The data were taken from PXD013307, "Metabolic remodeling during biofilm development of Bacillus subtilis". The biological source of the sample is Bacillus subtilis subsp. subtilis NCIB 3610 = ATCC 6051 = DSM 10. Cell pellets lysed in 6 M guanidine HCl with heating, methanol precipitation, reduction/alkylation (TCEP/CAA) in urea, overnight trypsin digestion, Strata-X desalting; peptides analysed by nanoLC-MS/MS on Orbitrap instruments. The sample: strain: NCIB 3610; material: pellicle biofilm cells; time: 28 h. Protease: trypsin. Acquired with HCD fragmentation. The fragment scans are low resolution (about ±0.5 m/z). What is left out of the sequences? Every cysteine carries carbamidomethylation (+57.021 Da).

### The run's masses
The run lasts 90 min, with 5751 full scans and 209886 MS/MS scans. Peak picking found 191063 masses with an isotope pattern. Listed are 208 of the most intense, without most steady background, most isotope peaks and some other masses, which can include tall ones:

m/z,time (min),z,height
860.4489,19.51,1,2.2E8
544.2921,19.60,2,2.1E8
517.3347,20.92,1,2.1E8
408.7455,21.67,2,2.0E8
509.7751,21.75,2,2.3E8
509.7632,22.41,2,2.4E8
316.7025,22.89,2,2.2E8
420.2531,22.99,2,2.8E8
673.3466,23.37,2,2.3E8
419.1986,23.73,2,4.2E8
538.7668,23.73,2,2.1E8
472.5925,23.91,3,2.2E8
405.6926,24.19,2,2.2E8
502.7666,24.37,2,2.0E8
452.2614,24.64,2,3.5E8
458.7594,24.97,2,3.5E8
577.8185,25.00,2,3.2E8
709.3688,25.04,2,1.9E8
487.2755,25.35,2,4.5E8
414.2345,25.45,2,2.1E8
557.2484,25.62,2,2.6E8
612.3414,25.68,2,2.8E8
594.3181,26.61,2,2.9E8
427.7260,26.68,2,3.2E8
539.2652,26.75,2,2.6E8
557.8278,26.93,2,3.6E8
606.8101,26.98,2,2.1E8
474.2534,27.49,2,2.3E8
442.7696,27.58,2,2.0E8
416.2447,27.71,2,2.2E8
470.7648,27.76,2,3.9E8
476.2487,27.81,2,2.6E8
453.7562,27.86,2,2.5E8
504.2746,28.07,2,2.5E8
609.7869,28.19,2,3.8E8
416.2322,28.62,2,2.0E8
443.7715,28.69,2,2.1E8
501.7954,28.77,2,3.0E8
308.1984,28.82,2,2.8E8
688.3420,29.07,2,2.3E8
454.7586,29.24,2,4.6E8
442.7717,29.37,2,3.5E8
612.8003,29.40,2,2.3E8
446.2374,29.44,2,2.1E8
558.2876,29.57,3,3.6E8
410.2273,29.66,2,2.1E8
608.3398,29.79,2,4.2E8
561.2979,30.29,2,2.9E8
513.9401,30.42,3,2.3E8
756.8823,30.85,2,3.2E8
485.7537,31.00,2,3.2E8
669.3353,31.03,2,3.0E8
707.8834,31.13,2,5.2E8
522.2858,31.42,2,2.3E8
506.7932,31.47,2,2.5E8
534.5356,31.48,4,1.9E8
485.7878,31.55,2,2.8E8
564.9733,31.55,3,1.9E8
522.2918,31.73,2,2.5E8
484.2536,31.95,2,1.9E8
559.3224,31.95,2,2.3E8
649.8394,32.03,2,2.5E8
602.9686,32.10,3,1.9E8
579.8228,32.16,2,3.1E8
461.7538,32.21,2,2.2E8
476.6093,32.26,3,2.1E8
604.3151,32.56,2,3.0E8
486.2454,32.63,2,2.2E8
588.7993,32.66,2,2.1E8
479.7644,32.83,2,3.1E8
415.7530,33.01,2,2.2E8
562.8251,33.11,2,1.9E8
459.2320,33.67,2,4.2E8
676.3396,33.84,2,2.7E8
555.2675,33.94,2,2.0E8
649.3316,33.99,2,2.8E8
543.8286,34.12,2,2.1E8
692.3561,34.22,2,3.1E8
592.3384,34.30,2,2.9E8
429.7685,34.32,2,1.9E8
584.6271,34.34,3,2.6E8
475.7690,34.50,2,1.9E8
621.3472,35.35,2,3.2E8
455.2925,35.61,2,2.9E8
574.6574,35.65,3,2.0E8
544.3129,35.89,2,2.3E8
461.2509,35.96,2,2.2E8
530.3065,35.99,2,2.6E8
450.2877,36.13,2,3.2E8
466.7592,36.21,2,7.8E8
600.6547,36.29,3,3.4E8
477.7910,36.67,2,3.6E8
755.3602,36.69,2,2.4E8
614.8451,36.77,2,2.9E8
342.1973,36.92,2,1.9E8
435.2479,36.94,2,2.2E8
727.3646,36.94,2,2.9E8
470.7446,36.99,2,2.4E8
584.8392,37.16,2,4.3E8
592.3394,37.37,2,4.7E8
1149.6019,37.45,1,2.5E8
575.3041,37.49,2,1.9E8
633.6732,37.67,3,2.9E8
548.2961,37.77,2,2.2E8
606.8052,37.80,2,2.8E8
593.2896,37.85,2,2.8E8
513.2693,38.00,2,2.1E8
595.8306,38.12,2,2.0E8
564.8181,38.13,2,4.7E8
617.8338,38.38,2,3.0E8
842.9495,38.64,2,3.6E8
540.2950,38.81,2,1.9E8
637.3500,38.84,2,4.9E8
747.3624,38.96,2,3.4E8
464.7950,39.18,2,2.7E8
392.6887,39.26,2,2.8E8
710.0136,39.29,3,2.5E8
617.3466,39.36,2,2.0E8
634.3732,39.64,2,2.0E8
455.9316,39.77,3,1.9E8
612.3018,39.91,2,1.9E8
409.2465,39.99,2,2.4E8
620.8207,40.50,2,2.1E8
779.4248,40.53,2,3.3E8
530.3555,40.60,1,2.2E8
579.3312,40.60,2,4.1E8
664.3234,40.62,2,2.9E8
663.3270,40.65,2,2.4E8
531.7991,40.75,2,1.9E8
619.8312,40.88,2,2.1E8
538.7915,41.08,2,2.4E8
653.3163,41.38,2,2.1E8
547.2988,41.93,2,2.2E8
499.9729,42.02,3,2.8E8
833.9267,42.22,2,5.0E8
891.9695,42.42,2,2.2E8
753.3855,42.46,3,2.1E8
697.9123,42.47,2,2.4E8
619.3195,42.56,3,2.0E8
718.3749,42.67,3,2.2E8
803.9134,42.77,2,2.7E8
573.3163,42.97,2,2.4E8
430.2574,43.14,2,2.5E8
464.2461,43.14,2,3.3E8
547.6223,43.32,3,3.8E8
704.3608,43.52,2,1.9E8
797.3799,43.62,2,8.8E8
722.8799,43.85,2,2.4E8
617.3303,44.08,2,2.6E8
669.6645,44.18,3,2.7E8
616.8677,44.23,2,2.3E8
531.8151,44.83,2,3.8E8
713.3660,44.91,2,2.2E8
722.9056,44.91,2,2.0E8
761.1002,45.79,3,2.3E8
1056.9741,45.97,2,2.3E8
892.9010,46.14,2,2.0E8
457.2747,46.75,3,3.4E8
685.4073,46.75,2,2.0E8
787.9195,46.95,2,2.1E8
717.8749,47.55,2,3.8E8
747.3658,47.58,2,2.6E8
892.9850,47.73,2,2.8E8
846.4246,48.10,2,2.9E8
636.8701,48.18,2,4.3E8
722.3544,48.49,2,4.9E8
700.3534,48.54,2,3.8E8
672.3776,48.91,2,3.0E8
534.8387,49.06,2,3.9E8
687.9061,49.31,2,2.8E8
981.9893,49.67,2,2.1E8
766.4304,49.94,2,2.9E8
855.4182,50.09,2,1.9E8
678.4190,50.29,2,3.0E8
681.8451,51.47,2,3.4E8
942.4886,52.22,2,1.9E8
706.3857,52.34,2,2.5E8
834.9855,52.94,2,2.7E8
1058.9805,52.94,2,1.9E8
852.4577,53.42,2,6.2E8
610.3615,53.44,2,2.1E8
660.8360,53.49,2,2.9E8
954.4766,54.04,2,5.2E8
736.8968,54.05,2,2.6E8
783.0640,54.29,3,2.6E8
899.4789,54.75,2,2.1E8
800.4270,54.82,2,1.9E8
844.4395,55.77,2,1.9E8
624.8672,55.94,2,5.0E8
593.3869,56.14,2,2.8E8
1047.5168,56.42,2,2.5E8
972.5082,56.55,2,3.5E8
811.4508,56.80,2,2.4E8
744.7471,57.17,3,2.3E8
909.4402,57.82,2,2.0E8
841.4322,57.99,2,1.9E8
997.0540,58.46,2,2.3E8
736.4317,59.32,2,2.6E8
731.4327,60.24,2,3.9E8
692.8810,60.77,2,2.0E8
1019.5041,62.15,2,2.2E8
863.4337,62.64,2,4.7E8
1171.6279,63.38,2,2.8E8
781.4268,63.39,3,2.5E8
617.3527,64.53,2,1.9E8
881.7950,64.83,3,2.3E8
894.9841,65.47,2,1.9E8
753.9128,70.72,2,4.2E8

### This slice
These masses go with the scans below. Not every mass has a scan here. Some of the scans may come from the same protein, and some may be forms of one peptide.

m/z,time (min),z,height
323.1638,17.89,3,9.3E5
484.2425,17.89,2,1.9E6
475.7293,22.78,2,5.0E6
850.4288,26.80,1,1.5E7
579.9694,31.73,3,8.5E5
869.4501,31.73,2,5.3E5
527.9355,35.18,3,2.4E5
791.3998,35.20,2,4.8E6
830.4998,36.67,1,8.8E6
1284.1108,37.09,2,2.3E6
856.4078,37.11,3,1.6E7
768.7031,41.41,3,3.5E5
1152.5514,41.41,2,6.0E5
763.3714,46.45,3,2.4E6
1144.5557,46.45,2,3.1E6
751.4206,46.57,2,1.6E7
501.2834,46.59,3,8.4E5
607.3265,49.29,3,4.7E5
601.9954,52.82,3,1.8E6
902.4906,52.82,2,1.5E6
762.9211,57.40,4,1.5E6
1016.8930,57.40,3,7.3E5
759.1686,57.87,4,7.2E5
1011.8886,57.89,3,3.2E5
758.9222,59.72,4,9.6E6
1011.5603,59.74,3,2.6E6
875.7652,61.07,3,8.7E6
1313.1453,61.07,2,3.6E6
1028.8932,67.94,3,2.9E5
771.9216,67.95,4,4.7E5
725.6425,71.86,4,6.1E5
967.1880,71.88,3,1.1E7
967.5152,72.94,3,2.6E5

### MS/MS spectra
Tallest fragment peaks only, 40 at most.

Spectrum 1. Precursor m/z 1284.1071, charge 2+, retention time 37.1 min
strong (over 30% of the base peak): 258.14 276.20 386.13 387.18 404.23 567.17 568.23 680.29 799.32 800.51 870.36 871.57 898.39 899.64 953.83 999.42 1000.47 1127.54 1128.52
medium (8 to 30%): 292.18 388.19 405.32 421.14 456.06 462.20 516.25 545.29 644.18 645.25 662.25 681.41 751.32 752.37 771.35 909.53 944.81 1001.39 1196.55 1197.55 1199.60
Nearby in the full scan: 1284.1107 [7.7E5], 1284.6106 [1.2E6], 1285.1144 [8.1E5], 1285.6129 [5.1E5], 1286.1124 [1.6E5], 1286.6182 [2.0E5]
Ion assignments:
y(2)+: 276.20
y(3)+: 404.23
y(4)+: 567.17
y(5)+: 680.29
y(6)+: 751.32
y(7)+: 898.39
y(10)+: 1199.60
y(17)++: 953.83
b(4)+: 462.20
b(6)+: 662.25
b(7)+: 799.32
b(8)+: 870.36
b(9)+: 999.42
b(10)+: 1127.54
y(3)-H2O+: 386.13
b(5)-H2O+: 545.29
b(6)-H2O+: 644.18
b(11)-H2O+: 1196.55
b(11)-NH3+: 1197.55
a(7)+: 771.35
y(3)+ iso1: 405.32
y(4)+ iso1: 568.23
y(5)+ iso1: 681.41
y(6)+ iso1: 752.37
b(7)+ iso1: 800.51
b(10)+ iso1: 1128.52
Match: LGYQTVHAEQSPGGEDFALYQEK [very strong, 99%]
From: N-acetylcysteine deacetylase (scmP, P54955)

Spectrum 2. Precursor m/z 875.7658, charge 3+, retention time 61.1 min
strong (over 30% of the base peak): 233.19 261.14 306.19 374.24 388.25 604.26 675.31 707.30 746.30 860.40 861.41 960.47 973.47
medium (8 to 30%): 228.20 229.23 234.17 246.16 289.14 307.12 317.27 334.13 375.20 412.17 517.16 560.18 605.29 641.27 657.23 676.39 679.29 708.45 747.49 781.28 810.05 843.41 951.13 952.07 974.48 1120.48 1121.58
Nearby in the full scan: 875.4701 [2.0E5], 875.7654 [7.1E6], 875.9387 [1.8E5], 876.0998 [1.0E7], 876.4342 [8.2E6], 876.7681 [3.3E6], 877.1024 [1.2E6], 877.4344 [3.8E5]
Ion assignments:
y(2)+: 246.16
y(3)+: 317.27
y(4)+: 388.25
y(5)+: 517.16
y(6)+: 604.26
y(7)+: 675.31
y(8)+: 746.30
y(9)+: 860.40
y(10)+: 973.47
y(11)+: 1120.48
b(2)+: 334.13
b(5)+: 707.30
y(2)-H2O+: 228.20
y(7)-H2O+: 657.23
y(9)-NH3+: 843.41
y(19)-H2O++: 951.13
a(2)+: 306.19
a(5)+: 679.29
y(6)+ iso1: 605.29
y(7)+ iso1: 676.39
b(5)+ iso1: 708.45
y(8)+ iso1: 747.49
y(9)+ iso1: 861.41
y(10)+ iso1: 974.48
y(11)+ iso1: 1121.58
Match: WFPYLPSVQNDGTFLNAASEAAAR [very strong, 99%]
From: N-acetylcysteine deacetylase (scmP, P54955)

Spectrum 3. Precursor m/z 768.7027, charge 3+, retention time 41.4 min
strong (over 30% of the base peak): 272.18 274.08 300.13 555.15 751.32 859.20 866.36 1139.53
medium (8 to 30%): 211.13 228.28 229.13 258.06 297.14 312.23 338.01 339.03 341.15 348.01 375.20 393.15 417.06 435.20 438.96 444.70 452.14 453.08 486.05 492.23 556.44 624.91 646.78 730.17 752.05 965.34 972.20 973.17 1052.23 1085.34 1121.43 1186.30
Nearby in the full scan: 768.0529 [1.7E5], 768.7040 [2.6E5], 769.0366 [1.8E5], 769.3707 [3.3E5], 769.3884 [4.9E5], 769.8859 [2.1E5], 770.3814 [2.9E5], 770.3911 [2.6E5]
Ion assignments:
y(2)+: 274.08
y(3)+: 375.20
y(11)++: 624.91
b(2)+: 228.28
b(7)+: 730.17
b(18)++: 965.34
b(2)-NH3+: 211.13
Match: VQAGTSWNVIPDQAEM(ox)EGTVR [strong, 90%]
From: N-acetylcysteine deacetylase (scmP, P54955)

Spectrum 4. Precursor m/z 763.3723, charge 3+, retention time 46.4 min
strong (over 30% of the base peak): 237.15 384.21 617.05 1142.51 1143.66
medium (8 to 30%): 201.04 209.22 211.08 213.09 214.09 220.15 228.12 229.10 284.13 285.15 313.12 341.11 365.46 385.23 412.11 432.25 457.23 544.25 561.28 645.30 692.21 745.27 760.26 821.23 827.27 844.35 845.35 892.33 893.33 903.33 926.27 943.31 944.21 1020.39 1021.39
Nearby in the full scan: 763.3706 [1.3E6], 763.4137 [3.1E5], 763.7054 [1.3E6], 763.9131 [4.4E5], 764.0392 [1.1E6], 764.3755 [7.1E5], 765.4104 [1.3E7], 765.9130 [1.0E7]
Ion assignments:
y(4)+: 432.25
y(5)+: 561.28
y(6)+: 692.21
y(7)+: 821.23
y(8)+: 892.33
y(9)+: 1020.39
y(11)++: 617.05
b(2)+: 228.12
b(5)+: 457.23
b(6)+: 544.25
b(8)+: 844.35
b(9)+: 943.31
b(2)-NH3+: 211.08
b(8)-NH3+: 827.27
y(8)+ iso1: 893.33
b(9)+ iso1: 944.21
y(9)+ iso1: 1021.39
Match: VQAGTSWNVIPDQAEMEGTVR [very strong, 99%]
From: N-acetylcysteine deacetylase (scmP, P54955)

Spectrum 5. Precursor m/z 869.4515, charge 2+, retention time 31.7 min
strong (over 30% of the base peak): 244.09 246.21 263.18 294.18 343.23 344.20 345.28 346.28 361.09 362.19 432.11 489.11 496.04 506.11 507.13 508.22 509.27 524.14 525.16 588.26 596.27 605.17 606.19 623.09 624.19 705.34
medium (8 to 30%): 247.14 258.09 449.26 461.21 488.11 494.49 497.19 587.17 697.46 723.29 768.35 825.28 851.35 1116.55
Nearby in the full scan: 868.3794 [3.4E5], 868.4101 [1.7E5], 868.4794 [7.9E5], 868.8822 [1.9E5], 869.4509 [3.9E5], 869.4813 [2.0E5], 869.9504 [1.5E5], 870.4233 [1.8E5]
Ion assignments:
y(2)+: 294.18
y(4)+: 494.49
b(7)+: 697.46
b(8)+: 768.35
b(9)+: 825.28
b(12)+: 1116.55
Match: RVAEGIAAGYGAQAEFK [strong, 90%]
From: N-acetylcysteine deacetylase (scmP, P54955)

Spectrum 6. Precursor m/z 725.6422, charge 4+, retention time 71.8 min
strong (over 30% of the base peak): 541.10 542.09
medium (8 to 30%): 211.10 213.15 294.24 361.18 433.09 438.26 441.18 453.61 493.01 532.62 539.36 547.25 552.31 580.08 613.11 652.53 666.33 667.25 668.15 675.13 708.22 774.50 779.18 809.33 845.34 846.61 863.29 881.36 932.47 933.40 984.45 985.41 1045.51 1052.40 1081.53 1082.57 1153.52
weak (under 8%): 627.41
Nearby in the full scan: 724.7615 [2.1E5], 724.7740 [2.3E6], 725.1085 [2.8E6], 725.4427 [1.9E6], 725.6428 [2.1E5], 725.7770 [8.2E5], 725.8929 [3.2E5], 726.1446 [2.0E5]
Ion assignments:
y(3)+: 361.18
y(5)+: 547.25
y(6)+: 675.13
y(8)+: 845.34
y(9)+: 932.47
y(10)+: 1045.51
b(6)+: 493.01
b(21)++: 984.45
b(15)++ or y(14)++: 708.22
y(16)++ or b(17)++: 779.18
y(9)+ iso1: 933.40
Match: GGHAGIPNNSIDPIAAAGQIISGLQSVVSR [strong, 90%]
From: N-acetylcysteine deacetylase (scmP, P54955)

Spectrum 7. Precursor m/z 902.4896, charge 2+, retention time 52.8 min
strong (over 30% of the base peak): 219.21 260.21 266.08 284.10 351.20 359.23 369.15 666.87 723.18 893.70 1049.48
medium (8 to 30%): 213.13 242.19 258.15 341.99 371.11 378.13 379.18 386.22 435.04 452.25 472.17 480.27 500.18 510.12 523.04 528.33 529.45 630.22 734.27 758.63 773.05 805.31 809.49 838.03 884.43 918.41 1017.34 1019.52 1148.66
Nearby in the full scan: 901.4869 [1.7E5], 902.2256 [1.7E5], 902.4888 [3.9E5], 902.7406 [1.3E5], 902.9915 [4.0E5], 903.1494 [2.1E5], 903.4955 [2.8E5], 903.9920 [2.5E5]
Ion assignments:
y(2)+: 260.21
y(3)+: 359.23
y(8)+: 1019.52
y(14)++: 809.49
y(15)++: 838.03
b(3)+: 284.10
b(5)+: 528.33
b(12)++: 666.87
b(14)++: 773.05
y(2)-H2O+: 242.19
b(3)-H2O+: 266.08
b(4)-H2O+: 379.18
b(5)-H2O+: 510.12
a(4)+: 369.15
a(5)+: 500.18
precursor-H2O++: 893.70
Match: EGPLMASVDRFEIVIK [very strong, 99%]
From: N-acetylcysteine deacetylase (scmP, P54955)

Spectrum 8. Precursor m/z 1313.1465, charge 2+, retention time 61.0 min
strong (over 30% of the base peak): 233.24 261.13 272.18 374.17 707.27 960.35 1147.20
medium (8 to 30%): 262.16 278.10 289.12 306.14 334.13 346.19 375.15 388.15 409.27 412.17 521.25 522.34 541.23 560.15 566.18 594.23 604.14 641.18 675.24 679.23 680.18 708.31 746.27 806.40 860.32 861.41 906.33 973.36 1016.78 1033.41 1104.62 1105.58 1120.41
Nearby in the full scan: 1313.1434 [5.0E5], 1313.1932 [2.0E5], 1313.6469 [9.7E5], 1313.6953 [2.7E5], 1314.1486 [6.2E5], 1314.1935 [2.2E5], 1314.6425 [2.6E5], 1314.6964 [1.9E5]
Same neutral mass as scan 2, at another charge and at about the same time. Recurring here: scan 2's b(5)+, y(4)+, y(6)+, y(7)+, y(8)+, y(9)+, y(10)+ and y(11)+.
Ion assignments:
y(4)+: 388.15
y(6)+: 604.14
y(7)+: 675.24
y(8)+: 746.27
y(9)+: 860.32
y(10)+: 973.36
y(11)+: 1120.41
y(19)++: 960.35
b(2)+: 334.13
b(4)+: 594.23
b(5)+: 707.27
a(2)+: 306.14
a(4)+: 566.18
a(5)+: 679.23
y(9)+ iso1: 861.41
Match: WFPYLPSVQNDGTFLNAASEAAAR [strong, 90%]
From: N-acetylcysteine deacetylase (scmP, P54955)

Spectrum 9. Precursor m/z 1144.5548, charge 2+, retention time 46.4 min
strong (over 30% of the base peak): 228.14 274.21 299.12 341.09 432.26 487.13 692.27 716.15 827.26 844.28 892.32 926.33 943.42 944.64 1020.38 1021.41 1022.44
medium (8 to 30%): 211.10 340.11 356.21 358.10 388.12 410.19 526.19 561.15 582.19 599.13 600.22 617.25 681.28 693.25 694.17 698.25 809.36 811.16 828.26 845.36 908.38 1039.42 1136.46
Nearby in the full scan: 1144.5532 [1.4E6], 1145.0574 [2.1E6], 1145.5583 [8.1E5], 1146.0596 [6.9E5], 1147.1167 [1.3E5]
The same neutral mass as scan 4, at another charge and at about the same time. The peaks in common include scan 4's b(8)+, b(9)+, y(4)+, y(5)+, y(6)+, y(8)+, y(9)+ and y(11)++.
Ion assignments:
y(2)+: 274.21
y(4)+: 432.26
y(5)+: 561.15
y(6)+: 692.27
y(8)+: 892.32
y(9)+: 1020.38
y(11)++: 617.25
b(2)+: 228.14
b(3)+: 299.12
b(4)+: 356.21
b(8)+: 844.28
b(9)+: 943.42
y(3)-NH3+: 358.10
b(2)-NH3+: 211.10
b(6)-H2O+: 526.19
b(8)-NH3+: 827.26
b(9)-NH3+: 926.33
b(10)-NH3+: 1039.42
y(6)+ iso1: 693.25
b(8)-NH3+ iso1: 828.26
b(8)+ iso1: 845.36
Match: VQAGTSWNVIPDQAEMEGTVR [very strong, 99%]
From: N-acetylcysteine deacetylase (scmP, P54955)

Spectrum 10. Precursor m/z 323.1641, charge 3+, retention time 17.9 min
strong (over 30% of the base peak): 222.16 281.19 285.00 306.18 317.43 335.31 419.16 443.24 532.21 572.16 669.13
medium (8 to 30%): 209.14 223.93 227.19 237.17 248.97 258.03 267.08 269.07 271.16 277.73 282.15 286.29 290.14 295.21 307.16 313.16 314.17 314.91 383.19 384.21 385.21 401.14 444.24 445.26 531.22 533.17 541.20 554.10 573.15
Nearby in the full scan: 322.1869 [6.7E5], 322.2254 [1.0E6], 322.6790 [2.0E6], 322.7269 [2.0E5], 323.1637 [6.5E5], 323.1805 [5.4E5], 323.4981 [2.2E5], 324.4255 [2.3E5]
Ion assignments:
y(2)+: 306.18
y(3)+: 443.24
y(3)++: 222.16
y(4)+: 572.16
y(5)+: 669.13
y(5)++: 335.31
a(3)+: 271.16
precursor-H2O+++: 317.43
y(3)+ iso1: 444.24
y(4)+ iso1: 573.15
Match: QAVPEHMR [very strong, 99%]
From: N-acetylcysteine deacetylase (scmP, P54955)

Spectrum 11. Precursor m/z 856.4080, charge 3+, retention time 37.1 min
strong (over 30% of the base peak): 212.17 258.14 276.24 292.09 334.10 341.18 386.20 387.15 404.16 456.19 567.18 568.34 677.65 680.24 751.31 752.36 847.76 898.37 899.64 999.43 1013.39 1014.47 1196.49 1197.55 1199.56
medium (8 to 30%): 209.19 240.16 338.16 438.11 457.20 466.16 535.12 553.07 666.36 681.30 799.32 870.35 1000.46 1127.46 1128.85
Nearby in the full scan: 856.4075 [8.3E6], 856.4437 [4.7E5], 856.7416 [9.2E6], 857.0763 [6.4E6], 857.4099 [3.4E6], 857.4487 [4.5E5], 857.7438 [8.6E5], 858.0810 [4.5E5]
Same neutral mass as scan 1, at another charge and at about the same time. Recurring here: that scan's b(10)+, y(2)+, y(3)+, y(4)+, y(5)+, y(6)+, y(7)+ and y(10)+.
Ion assignments:
y(2)+: 276.24
y(3)+: 404.16
y(4)+: 567.18
y(5)+: 680.24
y(6)+: 751.31
y(7)+: 898.37
y(8)+: 1013.39
y(10)+: 1199.56
y(12)++: 677.65
b(3)+: 334.10
b(7)+: 799.32
b(8)+: 870.35
b(9)+: 999.43
b(10)+: 1127.46
a(5)+: 535.12
y(4)+ iso1: 568.34
y(5)+ iso1: 681.30
y(6)+ iso1: 752.36
b(9)+ iso1: 1000.46
Match: LGYQTVHAEQSPGGEDFALYQEK [very strong, 99%]
From: N-acetylcysteine deacetylase (scmP, P54955)

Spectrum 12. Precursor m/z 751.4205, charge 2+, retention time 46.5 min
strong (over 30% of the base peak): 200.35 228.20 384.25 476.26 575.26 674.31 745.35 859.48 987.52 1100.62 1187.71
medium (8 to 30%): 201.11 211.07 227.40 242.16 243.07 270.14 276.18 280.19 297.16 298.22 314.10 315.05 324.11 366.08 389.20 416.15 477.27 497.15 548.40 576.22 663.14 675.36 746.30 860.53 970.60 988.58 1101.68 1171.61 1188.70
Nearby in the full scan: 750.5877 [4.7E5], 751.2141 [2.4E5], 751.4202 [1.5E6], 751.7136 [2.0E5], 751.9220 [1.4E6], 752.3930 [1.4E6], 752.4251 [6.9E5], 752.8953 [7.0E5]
Ion assignments:
y(2)+: 276.18
y(3)+: 389.20
y(4)+: 476.26
y(5)+: 575.26
y(6)+: 674.31
y(7)+: 745.35
y(8)+: 859.48
y(9)+: 987.52
y(10)+: 1100.62
y(11)+: 1187.71
b(2)+: 228.20
b(3)+: 315.05
y(9)-NH3+: 970.60
b(2)-NH3+: 211.07
b(3)-H2O+: 297.16
b(4)-H2O+: 384.25
b(5)-H2O+: 497.15
a(2)+: 200.35
y(4)+ iso1: 477.27
y(5)+ iso1: 576.22
y(6)+ iso1: 675.36
y(7)+ iso1: 746.30
y(8)+ iso1: 860.53
y(9)+ iso1: 988.58
y(10)+ iso1: 1101.68
y(11)+ iso1: 1188.70
Match: NISSLQNAVVSITR [very strong, 99%]
From: N-acetylcysteine deacetylase (scmP, P54955)

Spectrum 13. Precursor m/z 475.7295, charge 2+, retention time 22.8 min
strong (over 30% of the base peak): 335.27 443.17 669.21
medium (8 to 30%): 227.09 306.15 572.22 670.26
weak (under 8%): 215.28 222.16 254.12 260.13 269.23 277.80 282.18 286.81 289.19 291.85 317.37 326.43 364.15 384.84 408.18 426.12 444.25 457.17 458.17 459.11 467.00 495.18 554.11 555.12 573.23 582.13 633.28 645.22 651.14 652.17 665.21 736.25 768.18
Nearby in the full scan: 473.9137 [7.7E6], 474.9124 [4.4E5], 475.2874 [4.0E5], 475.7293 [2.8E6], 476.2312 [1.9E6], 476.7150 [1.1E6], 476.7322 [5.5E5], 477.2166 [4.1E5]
Relative to scan 10, the neutral mass is about 17.03 Da lighter. Shared peaks include scan 10's y(2)+, y(3)+, y(4)+, y(5)+ and y(5)++.
Ion assignments:
y(2)+: 306.15
y(3)+: 443.17
y(4)+: 572.22
y(5)+: 669.21
y(5)++: 335.27
y(6)++: 384.84
y(3)-NH3+: 426.12
y(4)-H2O+: 554.11
y(5)-NH3+: 652.17
a(3)+: 254.12
y(3)+ iso1: 444.25
y(4)-H2O+ iso1: 555.12
y(4)+ iso1: 573.23
y(5)+ iso1: 670.26
Match: (pyro)-QAVPEHMR [very strong, 99%]
From: N-acetylcysteine deacetylase (scmP, P54955)

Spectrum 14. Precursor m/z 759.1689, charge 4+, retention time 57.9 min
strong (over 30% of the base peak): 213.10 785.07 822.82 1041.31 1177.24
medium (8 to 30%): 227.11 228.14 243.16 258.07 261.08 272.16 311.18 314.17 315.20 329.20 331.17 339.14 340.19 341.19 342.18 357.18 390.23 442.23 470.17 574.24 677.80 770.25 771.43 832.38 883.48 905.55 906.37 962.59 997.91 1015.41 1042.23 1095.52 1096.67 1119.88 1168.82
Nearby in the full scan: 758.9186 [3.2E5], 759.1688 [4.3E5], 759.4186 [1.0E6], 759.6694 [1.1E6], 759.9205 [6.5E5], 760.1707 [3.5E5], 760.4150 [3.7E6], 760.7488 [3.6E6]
Ion assignments:
y(6)+: 574.24
y(8)+: 770.25
y(9)+: 883.48
y(11)+: 1095.52
y(16)++: 832.38
y(17)++: 905.55
y(19)++: 997.91
y(20)++: 1041.31
y(23)+++: 785.07
b(2)+: 213.10
b(3)+: 342.18
b(5)+: 470.17
y(2)-H2O+: 228.14
a(3)+: 314.17
a(5)+ or y(9)++: 442.23
y(24)+++ or y(16)-H2O++: 822.82
y(8)+ iso1: 771.43
Match: VIEAGVLDGVSAIFGMHNKPDLPVGTIGVK [strong, 90%]
From: N-acetylcysteine deacetylase (scmP, P54955) (or a close relative)

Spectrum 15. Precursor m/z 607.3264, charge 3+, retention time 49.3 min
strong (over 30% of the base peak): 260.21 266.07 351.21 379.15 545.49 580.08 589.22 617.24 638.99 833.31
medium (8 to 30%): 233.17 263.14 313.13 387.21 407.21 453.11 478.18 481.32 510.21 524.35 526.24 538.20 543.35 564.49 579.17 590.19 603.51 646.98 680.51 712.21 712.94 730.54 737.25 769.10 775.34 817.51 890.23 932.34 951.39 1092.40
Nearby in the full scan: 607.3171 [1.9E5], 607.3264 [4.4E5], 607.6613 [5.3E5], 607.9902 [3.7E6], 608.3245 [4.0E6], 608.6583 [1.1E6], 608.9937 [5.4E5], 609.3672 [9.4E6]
Ion assignments:
y(2)+: 260.21
y(7)++: 453.11
y(8)++: 510.21
y(10)++: 603.51
y(11)++: 638.99
y(12)++: 712.21
y(13)++: 769.10
y(14)++: 817.51
y(14)+++: 545.49
y(15)+++: 564.49
y(6)-H2O+: 730.54
b(3)-H2O+: 266.07
b(4)-H2O+: 379.15
b(5)-H2O+: 526.24
Match: EGPLM(ox)ASVDRFEIVIK [very strong, 99%]
From: N-acetylcysteine deacetylase (scmP, P54955)

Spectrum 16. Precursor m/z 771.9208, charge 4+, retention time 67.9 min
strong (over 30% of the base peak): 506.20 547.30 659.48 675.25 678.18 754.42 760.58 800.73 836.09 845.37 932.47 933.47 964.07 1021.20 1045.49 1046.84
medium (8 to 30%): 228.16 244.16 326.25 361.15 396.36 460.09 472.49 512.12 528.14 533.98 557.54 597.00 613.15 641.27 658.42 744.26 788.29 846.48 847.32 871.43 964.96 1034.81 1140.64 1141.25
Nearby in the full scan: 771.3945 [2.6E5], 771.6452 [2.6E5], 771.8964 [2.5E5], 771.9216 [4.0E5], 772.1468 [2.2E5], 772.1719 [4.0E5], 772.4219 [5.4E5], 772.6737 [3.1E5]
Compared with scan 6, this peptide measures about 185.11 Da heavier. Shared peaks include that scan's y(3)+, y(5)+, y(6)+, y(8)+, y(9)+ and y(10)+. Moved by the same mass: scan 6's b(6)+ to 678.18 (b(8)+ here).
Ion assignments:
y(3)+: 361.15
y(4)+: 460.09
y(5)+: 547.30
y(6)+: 675.25
y(7)+: 788.29
y(8)+: 845.37
y(9)+: 932.47
y(10)+: 1045.49
b(8)+: 678.18
b(17)++: 800.73
b(17)+++: 533.98
b(18)++: 836.09
b(21)++: 964.07
y(2)-H2O+: 244.16
b(19)++ or b(10)-H2O+: 871.43
y(8)+ iso1: 846.48
y(9)+ iso1: 933.47
Match: GKGGHAGIPNNSIDPIAAAGQIISGLQSVVSR [strong, 90%]
From: N-acetylcysteine deacetylase (scmP, P54955)

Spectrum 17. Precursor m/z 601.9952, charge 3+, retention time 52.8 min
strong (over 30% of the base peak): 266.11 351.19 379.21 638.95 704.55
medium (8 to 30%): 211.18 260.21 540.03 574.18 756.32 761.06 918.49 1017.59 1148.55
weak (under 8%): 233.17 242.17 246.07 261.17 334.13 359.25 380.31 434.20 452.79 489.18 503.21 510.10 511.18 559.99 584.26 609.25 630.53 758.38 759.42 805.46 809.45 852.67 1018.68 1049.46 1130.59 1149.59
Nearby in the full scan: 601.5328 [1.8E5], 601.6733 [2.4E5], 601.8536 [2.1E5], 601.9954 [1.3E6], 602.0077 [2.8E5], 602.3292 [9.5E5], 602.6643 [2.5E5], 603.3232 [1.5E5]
The same neutral mass as scan 7, in a different charge state and at about the same time. Recurring here: scan 7's y(2)+, y(3)+ and y(14)++.
Ion assignments:
y(2)+: 260.21
y(3)+: 359.25
y(7)++: 452.79
y(9)++: 559.99
y(11)++: 638.95
y(12)++: 704.55
y(13)++: 761.06
y(14)++: 809.45
y(14)+++: 540.03
y(2)-H2O+: 242.17
b(3)-H2O+: 266.11
b(4)-H2O+: 379.21
b(4)-H2O+ iso1: 380.31
Match: EGPLMASVDRFEIVIK [very strong, 99%]
From: N-acetylcysteine deacetylase (scmP, P54955)

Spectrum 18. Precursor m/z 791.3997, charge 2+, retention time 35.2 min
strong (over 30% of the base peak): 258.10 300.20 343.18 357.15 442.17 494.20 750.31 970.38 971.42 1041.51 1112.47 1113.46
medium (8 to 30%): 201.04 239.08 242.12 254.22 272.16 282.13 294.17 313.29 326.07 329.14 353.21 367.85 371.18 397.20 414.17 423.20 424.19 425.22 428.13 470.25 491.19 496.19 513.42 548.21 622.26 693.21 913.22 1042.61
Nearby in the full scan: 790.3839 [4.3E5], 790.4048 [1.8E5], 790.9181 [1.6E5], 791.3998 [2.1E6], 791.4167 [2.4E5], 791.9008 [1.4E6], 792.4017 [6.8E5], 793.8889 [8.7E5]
Ion assignments:
y(2)+: 294.17
y(3)+: 423.20
y(4)+: 494.20
y(5)+: 622.26
y(6)+: 693.21
y(7)+: 750.31
y(9)+: 970.38
y(10)+: 1041.51
y(11)+: 1112.47
b(3)+: 300.20
b(4)+: 357.15
b(5)+: 470.25
b(3)-H2O+: 282.13
a(3)+: 272.16
a(4)+: 329.14
a(5)+: 442.17
y(9)+ iso1: 971.42
y(10)+ iso1: 1042.61
y(11)+ iso1: 1113.46
Match: VAEGIAAGYGAQAEFK [very strong, 99%]
From: N-acetylcysteine deacetylase (scmP, P54955)

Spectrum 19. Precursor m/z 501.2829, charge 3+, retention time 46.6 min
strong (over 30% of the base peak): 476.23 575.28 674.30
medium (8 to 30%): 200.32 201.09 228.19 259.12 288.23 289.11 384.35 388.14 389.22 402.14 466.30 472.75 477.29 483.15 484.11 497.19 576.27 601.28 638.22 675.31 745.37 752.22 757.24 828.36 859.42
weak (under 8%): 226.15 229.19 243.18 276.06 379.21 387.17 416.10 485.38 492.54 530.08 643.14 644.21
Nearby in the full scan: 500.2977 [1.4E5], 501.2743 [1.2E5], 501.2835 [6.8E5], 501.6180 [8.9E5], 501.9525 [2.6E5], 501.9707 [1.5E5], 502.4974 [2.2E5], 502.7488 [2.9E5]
The same neutral mass as scan 12, in a different charge state and at about the same time. The peaks in common include that scan's b(2)+, y(2)+, y(3)+, y(4)+, y(5)+, y(6)+, y(7)+ and y(8)+.
Ion assignments:
y(2)+: 276.06
y(3)+: 389.22
y(4)+: 476.23
y(5)+: 575.28
y(5)++: 288.23
y(6)+: 674.30
y(7)+: 745.37
y(8)+: 859.42
y(12)++: 638.22
b(2)+: 228.19
b(4)+: 402.14
b(6)+: 643.14
b(7)+: 757.24
b(7)++: 379.21
b(8)+: 828.36
y(2)-NH3+: 259.12
y(9)-H2O++: 485.38
b(5)-H2O+: 497.19
y(4)+ iso1: 477.29
y(5)+ iso1: 576.27
y(6)+ iso1: 675.31
Match: NISSLQNAVVSITR [very strong, 99%]
From: N-acetylcysteine deacetylase (scmP, P54955)

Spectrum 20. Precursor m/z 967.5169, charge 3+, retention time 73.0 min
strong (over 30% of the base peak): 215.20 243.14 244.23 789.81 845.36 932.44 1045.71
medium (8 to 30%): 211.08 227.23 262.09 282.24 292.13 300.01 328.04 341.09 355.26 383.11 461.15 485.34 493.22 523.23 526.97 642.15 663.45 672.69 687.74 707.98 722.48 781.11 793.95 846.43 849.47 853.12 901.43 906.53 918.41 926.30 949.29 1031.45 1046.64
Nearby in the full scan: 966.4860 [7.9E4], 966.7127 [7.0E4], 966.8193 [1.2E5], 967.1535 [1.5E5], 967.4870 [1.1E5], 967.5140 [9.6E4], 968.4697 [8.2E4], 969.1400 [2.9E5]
Ion assignments: none made
Match: unknown

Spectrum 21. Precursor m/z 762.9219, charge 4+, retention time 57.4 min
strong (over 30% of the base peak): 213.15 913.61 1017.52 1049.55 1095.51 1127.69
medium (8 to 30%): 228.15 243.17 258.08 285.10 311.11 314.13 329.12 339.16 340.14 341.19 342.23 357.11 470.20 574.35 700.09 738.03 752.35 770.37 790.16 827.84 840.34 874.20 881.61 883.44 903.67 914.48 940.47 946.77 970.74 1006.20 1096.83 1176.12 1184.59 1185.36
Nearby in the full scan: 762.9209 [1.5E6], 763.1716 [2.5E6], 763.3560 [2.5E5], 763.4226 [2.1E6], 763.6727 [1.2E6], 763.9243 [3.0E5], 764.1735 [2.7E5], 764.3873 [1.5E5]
Ion assignments:
y(6)+: 574.35
y(8)+: 770.37
y(9)+: 883.44
y(11)+: 1095.51
y(14)++: 738.03
y(16)++: 840.34
y(20)++: 1049.55
y(23)++: 1184.59
b(2)+: 213.15
b(3)+: 342.23
b(5)+: 470.20
y(2)-H2O+: 228.15
y(8)-H2O+: 752.35
a(3)+: 314.13
y(3)-H2O+ or b(6)++: 285.10
y(17)++ or b(18)++: 913.61
b(20)-NH3++ or b(20)-H2O++: 1017.52
Match: VLEAGVLNGVSAIFGM(ox)HNKPDLPVGTIGVK [strong, 90%]
From: N-acetylcysteine deacetylase (scmP, P54955)

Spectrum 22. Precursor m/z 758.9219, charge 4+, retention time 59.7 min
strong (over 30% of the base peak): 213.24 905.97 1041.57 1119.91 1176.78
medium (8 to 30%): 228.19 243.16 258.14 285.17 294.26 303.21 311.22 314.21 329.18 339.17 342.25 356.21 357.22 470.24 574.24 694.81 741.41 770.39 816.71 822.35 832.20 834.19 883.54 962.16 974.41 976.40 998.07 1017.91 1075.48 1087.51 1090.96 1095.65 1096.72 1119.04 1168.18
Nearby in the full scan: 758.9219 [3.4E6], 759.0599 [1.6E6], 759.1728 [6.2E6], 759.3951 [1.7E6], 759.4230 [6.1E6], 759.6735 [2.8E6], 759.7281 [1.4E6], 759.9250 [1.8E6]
Compared with scan 21, this peptide measures about 16.00 Da lighter. The peaks in common include that scan's b(2)+, b(3)+, b(5)+, y(6)+, y(8)+, y(9)+ and y(11)+. Moved by the same mass, divided by the ion's charge: scan 21's y(16)++ to 832.20.
Ion assignments:
y(3)+: 303.21
y(6)+: 574.24
y(8)+: 770.39
y(9)+: 883.54
y(11)+: 1095.65
y(16)++: 832.20
y(18)++: 962.16
y(21)++: 1090.96
y(22)++: 1119.04
y(24)+++: 822.35
b(2)+: 213.24
b(3)+: 342.25
b(5)+: 470.24
b(20)++: 1017.91
b(21)++: 1075.48
y(2)-H2O+: 228.19
a(3)+: 314.21
y(3)-H2O+ or b(6)++: 285.17
y(17)++ or b(18)++: 905.97
y(11)+ iso1: 1096.72
Match: VLEAGVLNGVSAIFGMHNKPDLPVGTIGVK [very strong, 99%]
From: N-acetylcysteine deacetylase (scmP, P54955)

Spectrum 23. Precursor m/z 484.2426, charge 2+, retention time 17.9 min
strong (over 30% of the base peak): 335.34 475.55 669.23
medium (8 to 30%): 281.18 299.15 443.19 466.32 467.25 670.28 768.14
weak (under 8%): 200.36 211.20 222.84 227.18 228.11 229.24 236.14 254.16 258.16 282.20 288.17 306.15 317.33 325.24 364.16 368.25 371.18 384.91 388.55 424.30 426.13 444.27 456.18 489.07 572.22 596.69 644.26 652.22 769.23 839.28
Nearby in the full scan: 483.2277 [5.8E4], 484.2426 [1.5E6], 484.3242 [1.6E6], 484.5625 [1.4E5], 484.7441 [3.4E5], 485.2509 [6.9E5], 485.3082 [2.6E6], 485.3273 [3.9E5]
The same neutral mass as scan 10, in a different charge state and at about the same time. Recurring here: scan 10's y(2)+, y(3)+, y(4)+, y(5)+ and y(5)++.
Ion assignments:
y(2)+: 306.15
y(3)+: 443.19
y(4)+: 572.22
y(5)+: 669.23
y(5)++: 335.34
b(3)+: 299.15
y(2)-H2O+: 288.17
y(3)-NH3+: 426.13
y(5)-NH3+: 652.22
b(3)-H2O+: 281.18
b(6)-H2O+: 644.26
precursor-H2O++: 475.55
y(3)+ iso1: 444.27
y(5)+ iso1: 670.28
Match: QAVPEHMR [very strong, 99%]
From: N-acetylcysteine deacetylase (scmP, P54955)

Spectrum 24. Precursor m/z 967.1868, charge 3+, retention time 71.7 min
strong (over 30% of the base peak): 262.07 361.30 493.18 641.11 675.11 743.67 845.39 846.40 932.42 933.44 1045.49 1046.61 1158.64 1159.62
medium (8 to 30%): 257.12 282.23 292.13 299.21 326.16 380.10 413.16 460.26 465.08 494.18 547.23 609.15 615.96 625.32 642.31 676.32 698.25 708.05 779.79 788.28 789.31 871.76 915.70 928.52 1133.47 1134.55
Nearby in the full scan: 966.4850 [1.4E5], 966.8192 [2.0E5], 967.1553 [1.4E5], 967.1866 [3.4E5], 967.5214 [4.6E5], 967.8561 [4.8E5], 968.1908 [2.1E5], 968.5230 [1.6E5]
The same neutral mass as scan 6, at another charge and at about the same time. The peaks in common include scan 6's b(6)+, y(3)+, y(5)+, y(6)+, y(8)+, y(9)+ and y(10)+.
Ion assignments:
y(2)+: 262.07
y(3)+: 361.30
y(4)+: 460.26
y(5)+: 547.23
y(6)+: 675.11
y(7)+: 788.28
y(8)+: 845.39
y(9)+: 932.42
y(10)+: 1045.49
y(11)+: 1158.64
b(5)+: 380.10
b(6)+: 493.18
b(12)+: 1133.47
b(13)++: 615.96
b(19)++: 871.76
b(15)++ or y(14)++: 708.05
y(15)++ or b(16)++: 743.67
b(6)+ iso1: 494.18
y(9)+ iso1: 933.44
b(12)+ iso1: 1134.55
y(11)+ iso1: 1159.62
Match: GGHAGIPNNSIDPIAAAGQIISGLQSVVSR [very strong, 99%]
From: N-acetylcysteine deacetylase (scmP, P54955)

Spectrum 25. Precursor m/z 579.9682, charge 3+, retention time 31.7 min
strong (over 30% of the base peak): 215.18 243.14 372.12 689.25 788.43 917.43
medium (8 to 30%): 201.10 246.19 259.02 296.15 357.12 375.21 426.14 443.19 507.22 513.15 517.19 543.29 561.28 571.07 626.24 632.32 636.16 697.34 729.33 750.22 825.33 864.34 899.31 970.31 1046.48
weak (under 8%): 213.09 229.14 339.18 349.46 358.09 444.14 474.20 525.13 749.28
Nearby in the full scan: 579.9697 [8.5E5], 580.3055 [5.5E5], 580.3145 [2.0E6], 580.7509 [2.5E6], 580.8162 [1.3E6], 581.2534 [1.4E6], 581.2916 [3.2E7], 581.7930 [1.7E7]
Relative to scan 18, this peptide measures about 156.10 Da heavier. The peaks in common include scan 18's y(7)+ and y(9)+. Moved by the same mass: scan 18's b(4)+ to 513.15 (b(5)+ here), b(5)+ to 626.24 (b(6)+ here).
Ion assignments:
y(7)+: 750.22
y(9)+: 970.31
b(5)+: 513.15
b(6)+: 626.24
b(7)+: 697.34
b(7)++: 349.46
b(9)+: 825.33
Match: RVAEGIAAGYGAQAEFK [strong, 90%]
From: N-acetylcysteine deacetylase (scmP, P54955)

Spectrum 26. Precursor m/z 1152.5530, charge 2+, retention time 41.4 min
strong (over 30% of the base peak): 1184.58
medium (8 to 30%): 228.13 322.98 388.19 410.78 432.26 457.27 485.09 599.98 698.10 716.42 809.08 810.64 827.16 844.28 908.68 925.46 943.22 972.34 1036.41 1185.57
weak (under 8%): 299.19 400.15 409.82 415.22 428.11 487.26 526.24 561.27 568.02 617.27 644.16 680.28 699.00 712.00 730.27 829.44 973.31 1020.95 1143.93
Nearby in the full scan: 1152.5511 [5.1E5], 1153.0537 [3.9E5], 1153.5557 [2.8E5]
Relative to scan 4, the neutral mass is about 16.00 Da heavier. The peaks in common include scan 4's b(2)+, b(5)+, b(8)+, b(9)+, y(4)+ and y(5)+. Moved by the same mass: scan 4's y(8)+ to 908.68, y(9)+ to 1036.41.
Ion assignments:
y(4)+: 432.26
y(5)+: 561.27
y(8)+: 908.68
y(9)+: 1036.41
b(2)+: 228.13
b(3)+: 299.19
b(5)+: 457.27
b(7)+: 730.27
b(8)+: 844.28
b(9)+: 943.22
y(4)-NH3+: 415.22
b(6)-H2O+: 526.24
b(9)-H2O+: 925.46
Match: VQAGTSWNVIPDQAEM(ox)EGTVR [very strong, 99%]
From: N-acetylcysteine deacetylase (scmP, P54955)

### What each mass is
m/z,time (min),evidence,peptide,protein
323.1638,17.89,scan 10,QAVPEHMR,scmP
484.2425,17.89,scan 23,QAVPEHMR,scmP
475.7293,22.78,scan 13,(pyro)-QAVPEHMR,scmP
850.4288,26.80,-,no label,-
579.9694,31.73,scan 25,RVAEGIAAGYGAQAEFK,scmP
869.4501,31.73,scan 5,RVAEGIAAGYGAQAEFK,scmP
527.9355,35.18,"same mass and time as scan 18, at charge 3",VAEGIAAGYGAQAEFK,scmP
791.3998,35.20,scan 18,VAEGIAAGYGAQAEFK,scmP
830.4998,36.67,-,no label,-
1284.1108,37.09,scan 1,LGYQTVHAEQSPGGEDFALYQEK,scmP
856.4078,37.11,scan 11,LGYQTVHAEQSPGGEDFALYQEK,scmP
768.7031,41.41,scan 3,VQAGTSWNVIPDQAEM(ox)EGTVR,scmP
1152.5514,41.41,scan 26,VQAGTSWNVIPDQAEM(ox)EGTVR,scmP
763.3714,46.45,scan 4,VQAGTSWNVIPDQAEMEGTVR,scmP
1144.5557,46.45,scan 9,VQAGTSWNVIPDQAEMEGTVR,scmP
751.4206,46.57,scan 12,NISSLQNAVVSITR,scmP
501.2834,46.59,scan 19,NISSLQNAVVSITR,scmP
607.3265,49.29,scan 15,EGPLM(ox)ASVDRFEIVIK,scmP
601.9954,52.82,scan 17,EGPLMASVDRFEIVIK,scmP
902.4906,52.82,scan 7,EGPLMASVDRFEIVIK,scmP
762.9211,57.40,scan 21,VLEAGVLNGVSAIFGM(ox)HNKPDLPVGTIGVK,scmP
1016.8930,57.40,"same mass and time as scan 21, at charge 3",VLEAGVLNGVSAIFGM(ox)HNKPDLPVGTIGVK,scmP
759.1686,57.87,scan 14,VIEAGVLDGVSAIFGMHNKPDLPVGTIGVK,scmP (or a close relative)
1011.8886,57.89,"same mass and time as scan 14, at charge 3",VIEAGVLDGVSAIFGMHNKPDLPVGTIGVK,scmP (or a close relative)
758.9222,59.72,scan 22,VLEAGVLNGVSAIFGMHNKPDLPVGTIGVK,scmP
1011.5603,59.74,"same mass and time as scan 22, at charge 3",VLEAGVLNGVSAIFGMHNKPDLPVGTIGVK,scmP
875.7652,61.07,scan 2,WFPYLPSVQNDGTFLNAASEAAAR,scmP
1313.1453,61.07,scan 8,WFPYLPSVQNDGTFLNAASEAAAR,scmP
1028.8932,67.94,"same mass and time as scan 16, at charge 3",GKGGHAGIPNNSIDPIAAAGQIISGLQSVVSR,scmP
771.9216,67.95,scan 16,GKGGHAGIPNNSIDPIAAAGQIISGLQSVVSR,scmP
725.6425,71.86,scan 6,GGHAGIPNNSIDPIAAAGQIISGLQSVVSR,scmP
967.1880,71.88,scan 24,GGHAGIPNNSIDPIAAAGQIISGLQSVVSR,scmP
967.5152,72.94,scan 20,no label,-

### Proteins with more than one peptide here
- Scans 1, 2, 3, 4, 5, 6, 7, 8, 9, 10, 11, 12, 13, 14, 15, 16, 17, 18, 19, 21, 22, 23, 24, 25 and 26: 12 peptides of N-acetylcysteine deacetylase (scmP, P54955). These scans cover residues 142-254 and 262-333 of its 380 residues. 1 of the peptides could also come from a close relative.